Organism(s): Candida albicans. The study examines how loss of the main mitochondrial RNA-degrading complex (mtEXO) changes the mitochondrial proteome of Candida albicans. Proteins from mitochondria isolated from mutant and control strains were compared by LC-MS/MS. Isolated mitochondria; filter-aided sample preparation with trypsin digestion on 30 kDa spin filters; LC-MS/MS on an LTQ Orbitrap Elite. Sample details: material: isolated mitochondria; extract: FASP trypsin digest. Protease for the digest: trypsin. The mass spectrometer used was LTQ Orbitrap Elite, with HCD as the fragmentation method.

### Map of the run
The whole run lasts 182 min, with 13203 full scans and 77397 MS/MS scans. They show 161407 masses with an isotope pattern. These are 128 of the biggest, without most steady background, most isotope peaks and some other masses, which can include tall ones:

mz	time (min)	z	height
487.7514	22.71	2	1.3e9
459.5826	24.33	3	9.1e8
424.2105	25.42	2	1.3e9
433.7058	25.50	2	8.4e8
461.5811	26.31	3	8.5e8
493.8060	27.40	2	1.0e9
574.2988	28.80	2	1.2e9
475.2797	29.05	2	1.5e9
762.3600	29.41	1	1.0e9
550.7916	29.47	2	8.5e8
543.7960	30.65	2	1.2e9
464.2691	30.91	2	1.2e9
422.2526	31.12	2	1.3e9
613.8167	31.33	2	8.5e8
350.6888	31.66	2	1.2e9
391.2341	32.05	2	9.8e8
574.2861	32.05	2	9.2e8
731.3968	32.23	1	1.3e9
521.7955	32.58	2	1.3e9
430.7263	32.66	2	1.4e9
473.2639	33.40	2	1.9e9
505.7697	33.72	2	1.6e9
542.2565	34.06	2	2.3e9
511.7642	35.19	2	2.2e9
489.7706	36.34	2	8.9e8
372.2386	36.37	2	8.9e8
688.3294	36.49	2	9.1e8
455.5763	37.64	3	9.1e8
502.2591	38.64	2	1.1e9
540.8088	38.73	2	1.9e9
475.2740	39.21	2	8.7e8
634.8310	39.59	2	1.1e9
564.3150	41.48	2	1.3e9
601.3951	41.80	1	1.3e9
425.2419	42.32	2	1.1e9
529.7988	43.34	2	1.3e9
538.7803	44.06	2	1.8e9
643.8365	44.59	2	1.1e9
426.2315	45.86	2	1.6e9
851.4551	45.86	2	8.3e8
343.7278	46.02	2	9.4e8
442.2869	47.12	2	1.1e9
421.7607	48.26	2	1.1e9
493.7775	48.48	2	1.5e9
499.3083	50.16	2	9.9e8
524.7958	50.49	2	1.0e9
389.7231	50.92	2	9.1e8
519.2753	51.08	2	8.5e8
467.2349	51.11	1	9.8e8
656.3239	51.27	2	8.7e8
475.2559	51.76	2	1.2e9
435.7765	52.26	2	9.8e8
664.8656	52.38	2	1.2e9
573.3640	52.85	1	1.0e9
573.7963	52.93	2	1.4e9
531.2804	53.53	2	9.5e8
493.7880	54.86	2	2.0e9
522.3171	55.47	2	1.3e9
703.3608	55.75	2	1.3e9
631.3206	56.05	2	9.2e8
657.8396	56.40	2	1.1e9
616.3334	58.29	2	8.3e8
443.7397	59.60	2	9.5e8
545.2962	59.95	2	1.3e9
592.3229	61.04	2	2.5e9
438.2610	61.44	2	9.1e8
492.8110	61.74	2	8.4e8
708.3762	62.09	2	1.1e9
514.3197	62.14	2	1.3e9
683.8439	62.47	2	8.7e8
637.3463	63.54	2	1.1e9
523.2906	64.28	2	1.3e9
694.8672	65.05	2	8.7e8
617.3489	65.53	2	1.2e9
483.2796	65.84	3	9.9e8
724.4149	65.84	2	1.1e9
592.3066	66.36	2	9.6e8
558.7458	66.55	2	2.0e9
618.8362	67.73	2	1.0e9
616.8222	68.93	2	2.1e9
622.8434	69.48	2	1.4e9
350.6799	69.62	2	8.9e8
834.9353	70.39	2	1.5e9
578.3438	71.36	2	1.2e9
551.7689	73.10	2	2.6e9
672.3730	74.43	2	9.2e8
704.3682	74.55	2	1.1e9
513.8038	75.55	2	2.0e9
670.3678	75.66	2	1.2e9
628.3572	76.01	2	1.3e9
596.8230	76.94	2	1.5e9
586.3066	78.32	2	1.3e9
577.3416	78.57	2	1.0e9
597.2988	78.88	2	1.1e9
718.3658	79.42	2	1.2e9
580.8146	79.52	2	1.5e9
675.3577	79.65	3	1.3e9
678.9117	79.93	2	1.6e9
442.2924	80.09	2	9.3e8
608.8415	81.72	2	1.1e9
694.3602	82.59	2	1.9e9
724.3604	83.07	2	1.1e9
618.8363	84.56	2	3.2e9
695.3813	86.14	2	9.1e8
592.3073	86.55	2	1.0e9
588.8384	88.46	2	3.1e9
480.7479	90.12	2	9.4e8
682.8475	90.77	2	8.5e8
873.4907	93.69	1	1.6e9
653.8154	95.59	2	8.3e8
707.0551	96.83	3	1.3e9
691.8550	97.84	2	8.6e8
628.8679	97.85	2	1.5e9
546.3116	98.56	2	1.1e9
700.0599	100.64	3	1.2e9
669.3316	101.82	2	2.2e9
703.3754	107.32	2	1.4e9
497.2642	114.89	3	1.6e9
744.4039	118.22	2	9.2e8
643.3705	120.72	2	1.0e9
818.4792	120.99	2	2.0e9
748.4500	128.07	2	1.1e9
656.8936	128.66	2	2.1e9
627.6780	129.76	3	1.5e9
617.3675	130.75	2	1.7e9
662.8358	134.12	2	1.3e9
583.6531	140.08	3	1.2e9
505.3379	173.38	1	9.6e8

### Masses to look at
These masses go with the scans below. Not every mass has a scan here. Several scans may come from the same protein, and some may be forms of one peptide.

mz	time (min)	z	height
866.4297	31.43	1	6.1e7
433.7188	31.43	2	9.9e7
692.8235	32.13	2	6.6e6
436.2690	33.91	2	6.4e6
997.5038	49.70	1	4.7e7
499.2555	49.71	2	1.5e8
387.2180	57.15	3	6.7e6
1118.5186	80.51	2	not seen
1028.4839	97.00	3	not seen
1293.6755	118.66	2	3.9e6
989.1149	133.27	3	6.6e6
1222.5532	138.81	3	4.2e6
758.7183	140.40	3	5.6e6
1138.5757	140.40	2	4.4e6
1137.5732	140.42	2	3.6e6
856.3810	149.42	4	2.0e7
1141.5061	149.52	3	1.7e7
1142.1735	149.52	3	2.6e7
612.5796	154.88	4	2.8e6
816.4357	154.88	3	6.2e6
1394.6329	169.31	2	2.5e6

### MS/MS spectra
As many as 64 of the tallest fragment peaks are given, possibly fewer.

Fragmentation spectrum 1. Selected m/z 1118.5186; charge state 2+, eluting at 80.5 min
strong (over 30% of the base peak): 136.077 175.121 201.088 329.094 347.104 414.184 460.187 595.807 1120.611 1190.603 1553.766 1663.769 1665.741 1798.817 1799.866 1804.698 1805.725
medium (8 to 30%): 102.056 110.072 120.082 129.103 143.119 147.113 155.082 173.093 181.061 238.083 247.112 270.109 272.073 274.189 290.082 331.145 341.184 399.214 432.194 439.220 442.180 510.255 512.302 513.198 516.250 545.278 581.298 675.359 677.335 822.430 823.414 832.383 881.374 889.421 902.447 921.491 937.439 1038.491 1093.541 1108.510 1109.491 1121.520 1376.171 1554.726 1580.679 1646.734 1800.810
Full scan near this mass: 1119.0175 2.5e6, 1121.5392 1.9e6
Shortlist:
- EC(cam)GILPADNDITNNQAAYEK (very strong, 99%)
Labelled peaks: y1 +K (147.113) | y3 +YE (439.220) | y4 +A (510.255) | y5 +A (581.298) | y8 +NNQ (937.439) | y9 +T (1038.491) | y15 (1663.769) | y15^2+ (832.383) | b2 +EC(cam) (290.082) | b3 +G (347.104) | b4 +I (460.187) | y1-H2O (129.103) | y15-NH3 (1646.734) | b2-H2O (272.073) | b3-H2O (329.094) | b4-H2O (442.180) | a1 (102.056) | a4 (432.194) | int. C(cam)GI (331.145) | int. PADND (513.198) | Imm-Y (136.077)

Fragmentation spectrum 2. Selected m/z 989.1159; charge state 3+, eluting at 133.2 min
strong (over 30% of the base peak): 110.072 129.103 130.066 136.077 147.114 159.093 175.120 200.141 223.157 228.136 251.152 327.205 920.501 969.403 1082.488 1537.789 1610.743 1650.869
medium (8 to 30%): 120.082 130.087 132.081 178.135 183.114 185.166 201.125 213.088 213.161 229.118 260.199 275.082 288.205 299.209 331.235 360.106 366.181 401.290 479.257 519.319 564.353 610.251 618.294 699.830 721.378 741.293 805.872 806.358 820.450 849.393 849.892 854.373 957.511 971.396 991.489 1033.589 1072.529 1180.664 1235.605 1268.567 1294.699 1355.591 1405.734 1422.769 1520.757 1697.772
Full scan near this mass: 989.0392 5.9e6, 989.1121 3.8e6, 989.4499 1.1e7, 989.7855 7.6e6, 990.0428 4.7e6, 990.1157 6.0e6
Shortlist:
- HIDEDMLDLWSPDYYDHVSDSTALK (very strong, 99%)
Labelled peaks: y1 +K (147.114) | y2 +L (260.199) | y3 +A (331.235) | y5 +ST (519.319) | y7 +SD (721.378) | y8 +V (820.450) | y9 +H (957.511) | y9^2+ (479.257) | y10 +D (1072.529) | y11 +Y (1235.605) | y11^2+ (618.294) | y12^2+ +Y (699.830) | y14 +PD (1610.743) | y14^2+ (805.872) | y15 +S (1697.772) | y15^2+ (849.393) | b2 +HI (251.152) | b3 +D (366.181) | b5 +ED (610.251) | b6 +M (741.293) | b7 +L (854.373) | b8 +D (969.403) | b9 +L (1082.488) | b10 +W (1268.567) | b11 +S (1355.591) | y1-H2O (129.103) | y1-NH3 (130.087) | a2 (223.157) | int. ID-CO (201.125) | int. PD (213.088) | int. ID (229.118) | int. DED (360.106) | Imm-H (110.072) | Imm-Y (136.077) | Imm-W (159.093) | y15^2+ isotope (849.892)

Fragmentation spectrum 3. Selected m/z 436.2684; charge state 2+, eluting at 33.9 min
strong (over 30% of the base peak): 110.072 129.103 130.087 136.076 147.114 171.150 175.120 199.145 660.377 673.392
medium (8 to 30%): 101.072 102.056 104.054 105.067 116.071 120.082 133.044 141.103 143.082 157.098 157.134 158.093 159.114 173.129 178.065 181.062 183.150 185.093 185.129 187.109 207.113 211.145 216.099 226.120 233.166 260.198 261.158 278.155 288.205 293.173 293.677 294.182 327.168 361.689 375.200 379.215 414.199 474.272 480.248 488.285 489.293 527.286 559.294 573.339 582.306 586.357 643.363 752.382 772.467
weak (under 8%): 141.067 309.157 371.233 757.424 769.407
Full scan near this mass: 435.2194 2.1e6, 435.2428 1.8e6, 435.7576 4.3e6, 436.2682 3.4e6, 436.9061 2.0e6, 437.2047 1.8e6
Shortlist:
- VVSPTQLK (very strong, 99%)
Labelled peaks: y1 +K (147.114) | y2 +L (260.198) | y5 +PTQ (586.357) | y6 +S (673.392) | y7 +V (772.467) | b2 +VV (199.145) | y1-H2O (129.103) | y1-NH3 (130.087) | y3-NH3 (371.233) | a2 (171.150) | int. PTQ-H2O (309.157) | int. PTQ (327.168) | int. SPTQ (414.199) | Imm-Q (101.072)

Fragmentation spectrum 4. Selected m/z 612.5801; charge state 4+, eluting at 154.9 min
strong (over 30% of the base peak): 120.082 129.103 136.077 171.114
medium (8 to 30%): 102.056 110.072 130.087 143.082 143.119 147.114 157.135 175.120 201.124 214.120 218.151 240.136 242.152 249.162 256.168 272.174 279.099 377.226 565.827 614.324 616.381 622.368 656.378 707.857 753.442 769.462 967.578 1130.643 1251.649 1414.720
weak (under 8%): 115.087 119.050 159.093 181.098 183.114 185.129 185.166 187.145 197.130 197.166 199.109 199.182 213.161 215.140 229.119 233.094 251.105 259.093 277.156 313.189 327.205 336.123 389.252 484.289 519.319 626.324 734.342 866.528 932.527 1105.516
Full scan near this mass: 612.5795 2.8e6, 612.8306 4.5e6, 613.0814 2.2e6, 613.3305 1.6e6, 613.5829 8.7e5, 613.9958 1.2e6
Shortlist:
- YDEKPTIEEVLYTLHNITIR (very strong, 99%)
Labelled peaks: y1 +R (175.120) | y3 +TI (389.252) | y5 +NI (616.381) | y6 +H (753.442) | y6^2+ (377.226) | y7 +L (866.528) | y8 +T (967.578) | y8^2+ (484.289) | y9 +Y (1130.643) | y9^2+ (565.827) | y10^2+ +L (622.368) | b2 +YD (279.099) | b6 (734.342) | b9 +IEE (1105.516) | a2 (251.105) | int. KPT (327.205) | Imm-E (102.056) | Imm-H (110.072) | Imm-Y (136.077)

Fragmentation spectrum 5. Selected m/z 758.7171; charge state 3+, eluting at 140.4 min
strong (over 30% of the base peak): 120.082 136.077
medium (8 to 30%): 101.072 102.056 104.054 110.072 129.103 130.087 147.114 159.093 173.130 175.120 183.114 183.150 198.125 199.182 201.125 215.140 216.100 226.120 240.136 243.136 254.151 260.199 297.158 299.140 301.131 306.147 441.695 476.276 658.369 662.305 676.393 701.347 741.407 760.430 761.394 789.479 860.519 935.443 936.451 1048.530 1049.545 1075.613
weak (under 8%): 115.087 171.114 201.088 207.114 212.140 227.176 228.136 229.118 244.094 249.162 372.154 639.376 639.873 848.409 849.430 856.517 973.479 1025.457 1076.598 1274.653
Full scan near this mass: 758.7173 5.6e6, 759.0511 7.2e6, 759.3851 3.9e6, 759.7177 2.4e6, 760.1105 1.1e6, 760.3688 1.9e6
Shortlist:
- QDQPGAMTAAEVSQALSLTDLK (strong, 90%)
Labelled peaks: y1 +K (147.114) | y2 +L (260.199) | y4 +TD (476.276) | y6 +SL (676.393) | y7 +L (789.479) | y8 +A (860.519) | y10 +SQ (1075.613) | b2 +QD (244.094) | b3 +Q (372.154) | y1-H2O (129.103) | y1-NH3 (130.087) | a1 (101.072) | a2 (216.100) | Imm-E (102.056) | Imm-M (104.054)

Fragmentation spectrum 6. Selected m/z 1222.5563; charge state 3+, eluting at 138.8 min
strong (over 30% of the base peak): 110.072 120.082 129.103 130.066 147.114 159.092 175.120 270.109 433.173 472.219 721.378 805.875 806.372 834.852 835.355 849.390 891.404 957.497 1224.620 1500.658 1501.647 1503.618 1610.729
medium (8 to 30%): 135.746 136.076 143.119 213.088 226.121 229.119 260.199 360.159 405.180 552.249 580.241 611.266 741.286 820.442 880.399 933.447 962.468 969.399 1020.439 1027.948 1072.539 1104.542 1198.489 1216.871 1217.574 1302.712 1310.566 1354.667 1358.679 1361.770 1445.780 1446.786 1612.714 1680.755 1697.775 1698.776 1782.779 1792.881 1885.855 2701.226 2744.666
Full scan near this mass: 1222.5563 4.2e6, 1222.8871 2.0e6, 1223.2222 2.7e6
Shortlist:
- NKNDPMHIDEDMLDLWSPDYYDHVSDSTALK as its M+1 isotope (strong, 90%)
Labelled peaks: y1 +K (147.114) | y2 +L (260.199) | y7 (721.378) | y8 +V (820.442) | y9 +H (957.497) | y10 +D (1072.539) | y14 (1610.729) | y14^2+ (805.875) | y15 +S (1697.775) | y15^2+ (849.390) | b4 (472.219) | b14^2+ (834.852) | b15^2+ +L (891.404) | b17^2+ +WS (1027.948) | y1-H2O (129.103) | y11-H2O (1217.574) | y15-NH3 (1680.755) | b2-NH3 (226.121) | b5-NH3 (552.249) | b8-NH3 (933.447) | int. DML (360.159) | Imm-H (110.072) | Imm-Y (136.076) | Imm-W (159.092) | y14^2+ isotope (806.372) | b14^2+ isotope (835.355) | y15 isotope (1698.776)

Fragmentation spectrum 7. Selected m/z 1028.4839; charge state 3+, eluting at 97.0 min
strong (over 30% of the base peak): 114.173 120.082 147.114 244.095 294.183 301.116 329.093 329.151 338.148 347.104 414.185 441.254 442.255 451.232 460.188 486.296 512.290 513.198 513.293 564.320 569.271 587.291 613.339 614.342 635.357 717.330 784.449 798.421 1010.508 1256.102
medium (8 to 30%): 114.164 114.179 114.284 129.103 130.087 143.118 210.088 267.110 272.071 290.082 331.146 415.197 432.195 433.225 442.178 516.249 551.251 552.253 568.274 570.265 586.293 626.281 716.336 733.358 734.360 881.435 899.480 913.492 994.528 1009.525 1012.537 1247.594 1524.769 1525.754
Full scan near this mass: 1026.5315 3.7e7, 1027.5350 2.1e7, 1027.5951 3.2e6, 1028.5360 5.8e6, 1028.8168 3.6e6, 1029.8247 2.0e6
Compared with scan 1, this peptide measures about 847.41 Da heavier. The peaks in common include scan 1's b2, b3, b4 and y1. Shifted by that mass, divided by the ion's charge: that scan's y15^2+ to 1256.102 (y22^2+ here).
Shortlist:
- EC(cam)GILPADNDITNNQAAYEKENSEFIK (weak, 60%)
- something unlisted (weak, 40%)
Labelled peaks: y1 +K (147.114) | y8 (994.528) | y22^2+ (1256.102) | b2 +EC(cam) (290.082) | b3 +G (347.104) | b4 +I (460.188) | y1-H2O (129.103) | y1-NH3 (130.087) | b2-H2O (272.071) | b3-H2O (329.093) | b4-H2O (442.178) | a4 (432.195) | int. ADN (301.116) | int. C(cam)GI (331.146) | int. PADND (513.198) | int. PADNDI (626.281) | Imm-F (120.082)

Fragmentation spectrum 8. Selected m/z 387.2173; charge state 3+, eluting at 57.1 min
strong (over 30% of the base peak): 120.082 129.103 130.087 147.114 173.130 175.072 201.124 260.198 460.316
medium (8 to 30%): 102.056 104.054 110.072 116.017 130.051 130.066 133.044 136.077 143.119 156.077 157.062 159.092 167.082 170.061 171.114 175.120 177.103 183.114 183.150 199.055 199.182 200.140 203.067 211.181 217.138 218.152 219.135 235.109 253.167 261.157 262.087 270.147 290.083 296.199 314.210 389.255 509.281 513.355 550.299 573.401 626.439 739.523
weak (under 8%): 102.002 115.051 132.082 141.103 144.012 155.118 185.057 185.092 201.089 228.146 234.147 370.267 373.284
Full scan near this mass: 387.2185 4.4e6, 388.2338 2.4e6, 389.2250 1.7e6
Shortlist:
- C(cam)EMLLRPIK (very strong, 99%)
Labelled peaks: y1 +K (147.114) | y2 +I (260.198) | y4 +RP (513.355) | y5 +L (626.439) | y6 +L (739.523) | y6^2+ (370.267) | b2 +C(cam)E (290.083) | y1-H2O (129.103) | y1-NH3 (130.087) | a1 (133.044) | a2 (262.087) | Imm-E (102.056) | Imm-M (104.054)

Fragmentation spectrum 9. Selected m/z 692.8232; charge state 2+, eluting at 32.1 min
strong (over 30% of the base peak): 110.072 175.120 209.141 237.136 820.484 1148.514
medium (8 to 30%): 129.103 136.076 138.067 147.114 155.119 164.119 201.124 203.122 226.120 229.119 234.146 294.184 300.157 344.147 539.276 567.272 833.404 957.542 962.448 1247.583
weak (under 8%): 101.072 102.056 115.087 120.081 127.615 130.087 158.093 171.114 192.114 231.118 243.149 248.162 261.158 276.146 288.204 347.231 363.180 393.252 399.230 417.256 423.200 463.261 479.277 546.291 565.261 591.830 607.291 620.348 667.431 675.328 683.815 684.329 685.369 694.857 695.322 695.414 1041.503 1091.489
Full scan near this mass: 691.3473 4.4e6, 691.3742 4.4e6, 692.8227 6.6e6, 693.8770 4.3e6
Shortlist:
- HVGEESAEELER (very strong, 99%)
Labelled peaks: y1 +R (175.120) | y4 +ELE (546.291) | y5 +E (675.328) | y7 +SA (833.404) | y8 +E (962.448) | y9 +E (1091.489) | y10 +G (1148.514) | y11 +V (1247.583) | b2 +HV (237.136) | b4 +GE (423.200) | y1-NH3 (158.093) | b3-H2O (276.146) | a2 (209.141) | precursor-H2O^2+ (683.815) | Imm-E (102.056) | Imm-H (110.072)

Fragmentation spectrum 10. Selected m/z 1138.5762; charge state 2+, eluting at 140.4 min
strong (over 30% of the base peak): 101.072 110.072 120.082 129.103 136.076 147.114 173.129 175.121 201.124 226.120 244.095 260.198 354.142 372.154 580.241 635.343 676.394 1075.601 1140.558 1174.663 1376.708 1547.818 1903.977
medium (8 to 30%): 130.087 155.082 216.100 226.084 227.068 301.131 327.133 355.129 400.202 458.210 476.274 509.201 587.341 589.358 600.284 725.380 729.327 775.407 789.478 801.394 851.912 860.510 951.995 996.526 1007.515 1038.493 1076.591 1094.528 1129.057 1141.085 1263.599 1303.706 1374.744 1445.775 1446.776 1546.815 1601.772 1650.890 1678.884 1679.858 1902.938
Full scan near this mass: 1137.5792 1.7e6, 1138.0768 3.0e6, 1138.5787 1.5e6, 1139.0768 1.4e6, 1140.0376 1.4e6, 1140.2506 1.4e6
Shortlist:
- QDQPGAMTAAEVSQALSLTDLK as its M+2 isotope (very strong, 99%)
Labelled peaks: y1 +K (147.114) | y2 +L (260.198) | y4 +TD (476.274) | y5 +L (589.358) | y6 +S (676.394) | y7 +L (789.478) | y8 +A (860.510) | y10 +SQ (1075.601) | y11 +V (1174.663) | y12 +E (1303.706) | y13 +A (1374.744) | y14 +A (1445.775) | y15 +T (1546.815) | y19^2+ (951.995) | b2 +QD (244.095) | b3 +Q (372.154) | y1-H2O (129.103) | y1-NH3 (130.087) | y20-NH3^2+ (1007.515) | b2-H2O (226.084) | b2-NH3 (227.068) | b3-H2O (354.142) | b3-NH3 (355.129) | b5-NH3 (509.201) | b6-NH3 (580.241) | a1 (101.072) | a2 (216.100) | precursor-NH3^2+ (1129.057) | int. PG (155.082) | int. LS-CO (173.129) | int. LS (201.124) | int. QP (226.120) | int. PGAMT (458.210) | y14 isotope (1446.776) | y15 isotope (1547.818)

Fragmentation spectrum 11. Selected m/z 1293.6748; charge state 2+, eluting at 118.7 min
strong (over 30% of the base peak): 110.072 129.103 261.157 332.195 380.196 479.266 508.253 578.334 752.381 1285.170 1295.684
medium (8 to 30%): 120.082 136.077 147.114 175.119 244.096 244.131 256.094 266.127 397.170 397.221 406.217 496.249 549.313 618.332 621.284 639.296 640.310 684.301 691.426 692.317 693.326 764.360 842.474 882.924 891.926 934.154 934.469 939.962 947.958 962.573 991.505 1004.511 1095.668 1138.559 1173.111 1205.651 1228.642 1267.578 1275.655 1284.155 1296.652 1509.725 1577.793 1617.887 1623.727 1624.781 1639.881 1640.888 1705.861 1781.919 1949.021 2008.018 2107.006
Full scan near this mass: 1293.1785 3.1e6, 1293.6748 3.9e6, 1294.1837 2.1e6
Shortlist:
- ELHQMLKEEELQDSALLVFANK as its M+1 isotope (very strong, 99%)
Labelled peaks: y1 +K (147.114) | y2 +N (261.157) | y3 +A (332.195) | y4 +F (479.266) | y5 +V (578.334) | y6 +L (691.426) | y9 +SAL (962.573) | y11 +QD (1205.651) | y15 (1705.861) | y21^2+ (1228.642) | b3 +ELH (380.196) | b4 +Q (508.253) | b5 +M (639.296) | b6 +L (752.381) | b9 +KEE (1138.559) | b16^2+ (947.958) | b17 +L (2008.018) | b17^2+ (1004.511) | y1-H2O (129.103) | y2-NH3 (244.131) | b5-H2O (621.284) | b8-H2O (991.505) | b15-NH3^2+ (882.924) | precursor-H2O^2+ (1284.155) | int. QD (244.096) | int. HQ (266.127) | int. HQM (397.170) | Imm-H (110.072) | Imm-F (120.082)

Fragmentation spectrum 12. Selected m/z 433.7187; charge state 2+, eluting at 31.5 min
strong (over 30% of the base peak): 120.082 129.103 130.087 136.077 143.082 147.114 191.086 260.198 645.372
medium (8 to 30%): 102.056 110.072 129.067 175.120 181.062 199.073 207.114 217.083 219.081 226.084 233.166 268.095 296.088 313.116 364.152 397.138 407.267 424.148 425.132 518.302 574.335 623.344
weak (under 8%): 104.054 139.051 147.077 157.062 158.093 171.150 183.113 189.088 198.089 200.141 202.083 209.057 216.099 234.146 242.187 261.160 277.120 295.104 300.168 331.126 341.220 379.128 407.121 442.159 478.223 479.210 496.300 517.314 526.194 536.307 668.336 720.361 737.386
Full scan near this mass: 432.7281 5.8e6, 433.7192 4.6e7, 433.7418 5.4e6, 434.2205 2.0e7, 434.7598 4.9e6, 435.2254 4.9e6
Shortlist:
- ENSEFIK (very strong, 99%)
Labelled peaks: y1 +K (147.114) | y2 +I (260.198) | y3 +F (407.267) | y4 +E (536.307) | y5 +S (623.344) | y6 +N (737.386) | b3 +ENS (331.126) | y1-H2O (129.103) | y1-NH3 (130.087) | y2-H2O (242.187) | y4-H2O (518.302) | y6-NH3 (720.361) | b2-H2O (226.084) | b3-H2O (313.116) | b4-H2O (442.159) | a1 (102.056) | a2 (216.099) | int. SEF (364.152) | Imm-F (120.082)

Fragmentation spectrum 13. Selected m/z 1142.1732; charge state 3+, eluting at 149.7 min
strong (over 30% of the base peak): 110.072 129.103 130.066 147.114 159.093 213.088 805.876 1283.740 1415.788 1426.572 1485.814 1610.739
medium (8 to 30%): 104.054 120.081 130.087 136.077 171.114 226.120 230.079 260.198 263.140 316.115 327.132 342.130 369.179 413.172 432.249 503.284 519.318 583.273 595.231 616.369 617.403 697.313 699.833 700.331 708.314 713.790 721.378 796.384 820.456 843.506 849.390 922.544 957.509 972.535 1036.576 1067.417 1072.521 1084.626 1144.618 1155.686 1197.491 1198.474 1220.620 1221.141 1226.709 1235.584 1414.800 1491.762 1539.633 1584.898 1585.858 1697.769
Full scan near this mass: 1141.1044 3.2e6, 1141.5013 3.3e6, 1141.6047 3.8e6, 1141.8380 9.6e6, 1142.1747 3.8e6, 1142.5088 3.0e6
Shortlist:
- NDPMHIDEDMLDLWSPDYYDHVSDSTALK as its M+2 isotope (very strong, 99%)
Labelled peaks: y1 +K (147.114) | y2 +L (260.198) | y5 +STA (519.318) | y7 +SD (721.378) | y8 +V (820.456) | y9 +H (957.509) | y10 +D (1072.521) | y11 +Y (1235.584) | y12^2+ +Y (699.833) | y14 +PD (1610.739) | y14^2+ (805.876) | y15 +S (1697.769) | y15^2+ (849.390) | b2 +ND (230.079) | b3 +P (327.132) | b5 +MH (595.231) | b6 +I (708.314) | b9 +DED (1067.417) | b10 +M (1198.474) | b12 +LD (1426.572) | b12^2+ (713.790) | b13 +L (1539.633) | y1-H2O (129.103) | y1-NH3 (130.087) | int. DP (213.088) | Imm-M (104.054) | Imm-H (110.072) | Imm-Y (136.077) | Imm-W (159.093) | y12^2+ isotope (700.331)

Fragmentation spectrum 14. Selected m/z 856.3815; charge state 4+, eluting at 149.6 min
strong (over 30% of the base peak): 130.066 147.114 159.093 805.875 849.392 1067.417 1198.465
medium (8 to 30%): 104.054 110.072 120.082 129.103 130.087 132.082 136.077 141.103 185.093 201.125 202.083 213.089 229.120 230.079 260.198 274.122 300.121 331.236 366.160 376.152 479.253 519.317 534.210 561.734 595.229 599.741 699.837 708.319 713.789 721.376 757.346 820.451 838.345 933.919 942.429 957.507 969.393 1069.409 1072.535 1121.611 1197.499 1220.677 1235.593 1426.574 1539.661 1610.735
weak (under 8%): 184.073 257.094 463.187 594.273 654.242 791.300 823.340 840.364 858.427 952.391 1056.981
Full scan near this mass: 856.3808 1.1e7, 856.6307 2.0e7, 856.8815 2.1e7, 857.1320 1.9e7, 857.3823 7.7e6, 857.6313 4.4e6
Relative to scan 2, the neutral mass is about 457.17 Da heavier. Shared peaks include that scan's y9, y9^2+, y10, y11, y12^2+, y14, y14^2+ and y15^2+. Moved by the same mass: that scan's b2 to 708.319 (b6 here), b3 to 823.340 (b7 here), b5 to 1067.417 (b9 here), b6 to 1198.465 (b10 here), b8 to 1426.574 (b12 here).
Shortlist:
- NDPMHIDEDMLDLWSPDYYDHVSDSTALK (very strong, 99%)
Labelled peaks: y1 +K (147.114) | y2 +L (260.198) | y3 +A (331.236) | y5 +ST (519.317) | y7 +SD (721.376) | y8 +V (820.451) | y9 +H (957.507) | y9^2+ (479.253) | y10 +D (1072.535) | y11 +Y (1235.593) | y12^2+ +Y (699.837) | y13^2+ +D (757.346) | y14 +P (1610.735) | y14^2+ (805.875) | y15^2+ +S (849.392) | y16^2+ +W (942.429) | b2 +ND (230.079) | b5 +PMH (595.229) | b6 +I (708.319) | b7 +D (823.340) | b8 +E (952.391) | b9 +D (1067.417) | b9^2+ (534.210) | b10 +M (1198.465) | b10^2+ (599.741) | b12 +LD (1426.574) | b12^2+ (713.789) | b13 +L (1539.661) | y1-H2O (129.103) | y1-NH3 (130.087) | y16-NH3^2+ (933.919) | a2 (202.083) | int. SP (185.093) | int. ID-CO (201.125) | int. DP (213.089) | int. ID (229.120) | int. WS (274.122) | int. SPD (300.121) | int. PMH (366.160) | int. PDY (376.152) | int. SPDY (463.187) | int. PMHID (594.273) | int. PDYYD (654.242) | int. PDYYDH (791.300) | Imm-M (104.054) | Imm-H (110.072) | Imm-Y (136.077) | Imm-W (159.093)

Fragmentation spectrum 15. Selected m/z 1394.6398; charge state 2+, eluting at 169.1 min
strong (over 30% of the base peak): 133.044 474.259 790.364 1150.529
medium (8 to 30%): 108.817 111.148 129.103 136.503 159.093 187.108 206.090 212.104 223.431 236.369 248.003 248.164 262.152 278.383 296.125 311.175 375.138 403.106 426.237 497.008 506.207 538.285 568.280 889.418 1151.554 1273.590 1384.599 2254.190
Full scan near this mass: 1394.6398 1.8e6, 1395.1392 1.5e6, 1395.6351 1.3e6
Shortlist: unidentified

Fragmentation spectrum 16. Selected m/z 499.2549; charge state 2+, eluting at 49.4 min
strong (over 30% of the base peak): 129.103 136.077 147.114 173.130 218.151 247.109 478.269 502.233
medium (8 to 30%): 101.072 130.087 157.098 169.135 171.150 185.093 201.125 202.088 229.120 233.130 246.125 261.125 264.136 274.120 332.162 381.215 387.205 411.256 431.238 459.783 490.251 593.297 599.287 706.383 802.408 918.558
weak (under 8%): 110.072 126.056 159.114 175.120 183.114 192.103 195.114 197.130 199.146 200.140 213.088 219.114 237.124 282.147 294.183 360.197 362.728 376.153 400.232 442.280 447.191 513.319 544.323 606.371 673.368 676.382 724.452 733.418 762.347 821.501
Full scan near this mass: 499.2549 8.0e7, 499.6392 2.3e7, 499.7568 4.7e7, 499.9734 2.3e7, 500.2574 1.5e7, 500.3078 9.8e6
Shortlist:
- QYLDPYAK (very strong, 99%)
Labelled peaks: y1 +K (147.114) | y2 +A (218.151) | y3 +Y (381.215) | y4 +P (478.269) | y5 +D (593.297) | y6 +L (706.383) | y1-H2O (129.103) | y1-NH3 (130.087) | y2-H2O (200.140) | y2-NH3 (201.125) | b2-H2O (274.120) | b3-H2O (387.205) | b4-H2O (502.233) | b5-H2O (599.287) | b6-H2O (762.347) | a1 (101.072) | a2 (264.136) | precursor-H2O^2+ (490.251) | int. DP-CO (185.093) | int. DP (213.088) | int. LD (229.120) | int. PY-CO (233.130) | int. PY (261.125) | int. PYA (332.162) | int. DPY (376.153) | int. DPYA (447.191) | Imm-Y (136.077)

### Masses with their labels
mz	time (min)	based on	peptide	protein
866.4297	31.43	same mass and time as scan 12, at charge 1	ENSEFIK	Uncharacterized protein (A0A1D8PHY0)
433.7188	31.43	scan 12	ENSEFIK	Uncharacterized protein (A0A1D8PHY0)
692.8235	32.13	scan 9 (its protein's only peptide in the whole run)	HVGEESAEELER	Uncharacterized protein (Q5ABC2) (rests on one peptide)
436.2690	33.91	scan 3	VVSPTQLK	Peroxin/Ferlin domain-containing protein (A0A1D8PF18)
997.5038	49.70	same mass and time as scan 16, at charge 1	QYLDPYAK	Uncharacterized protein (A0A1D8PHY0)
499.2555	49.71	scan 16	QYLDPYAK	Uncharacterized protein (A0A1D8PHY0)
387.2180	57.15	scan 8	C(cam)EMLLRPIK	Peroxin/Ferlin domain-containing protein (A0A1D8PF18)
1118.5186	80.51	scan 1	EC(cam)GILPADNDITNNQAAYEK	Uncharacterized protein (A0A1D8PHY0)
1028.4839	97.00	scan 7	EC(cam)GILPADNDITNNQAAYEKENSEFIK (uncertain)	Uncharacterized protein (A0A1D8PHY0), if the peptide is right
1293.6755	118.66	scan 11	ELHQMLKEEELQDSALLVFANK as its M+1 isotope	ARL1
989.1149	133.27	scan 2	HIDEDMLDLWSPDYYDHVSDSTALK	Uncharacterized protein (A0A1D8PHY0)
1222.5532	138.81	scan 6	NKNDPMHIDEDMLDLWSPDYYDHVSDSTALK as its M+1 isotope	Uncharacterized protein (A0A1D8PHY0)
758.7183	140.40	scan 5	QDQPGAMTAAEVSQALSLTDLK	ARL1
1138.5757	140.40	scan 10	QDQPGAMTAAEVSQALSLTDLK as its M+2 isotope	ARL1
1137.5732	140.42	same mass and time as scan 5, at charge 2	QDQPGAMTAAEVSQALSLTDLK	ARL1
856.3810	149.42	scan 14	NDPMHIDEDMLDLWSPDYYDHVSDSTALK	Uncharacterized protein (A0A1D8PHY0)
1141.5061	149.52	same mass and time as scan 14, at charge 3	NDPMHIDEDMLDLWSPDYYDHVSDSTALK	Uncharacterized protein (A0A1D8PHY0)
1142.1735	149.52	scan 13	NDPMHIDEDMLDLWSPDYYDHVSDSTALK as its M+2 isotope	Uncharacterized protein (A0A1D8PHY0)
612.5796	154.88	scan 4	YDEKPTIEEVLYTLHNITIR	Peroxin/Ferlin domain-containing protein (A0A1D8PF18)
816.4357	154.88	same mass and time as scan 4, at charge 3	YDEKPTIEEVLYTLHNITIR	Peroxin/Ferlin domain-containing protein (A0A1D8PF18)
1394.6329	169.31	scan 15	unknown	-

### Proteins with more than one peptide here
- Scans 1, 2, 6, 12, 13, 14 and 16: 6 peptides of Uncharacterized protein (CAALFM_C207550WA, A0A1D8PHY0). These scans cover residues 72-79, 88-118 and 181-207 of its 211 residues. Scan 7 may belong here too.
- Scans 3, 4 and 8: 3 peptides of Peroxin/Ferlin domain-containing protein (CAALFM_C111010CA, A0A1D8PF18). These scans cover residues 112-140 and 261-268 of its 396 residues.
- Scans 5, 10 and 11: 2 peptides of Arf family GTPase (ARL1, Q5AMP3). These scans cover residues 109-152 of its 185 residues.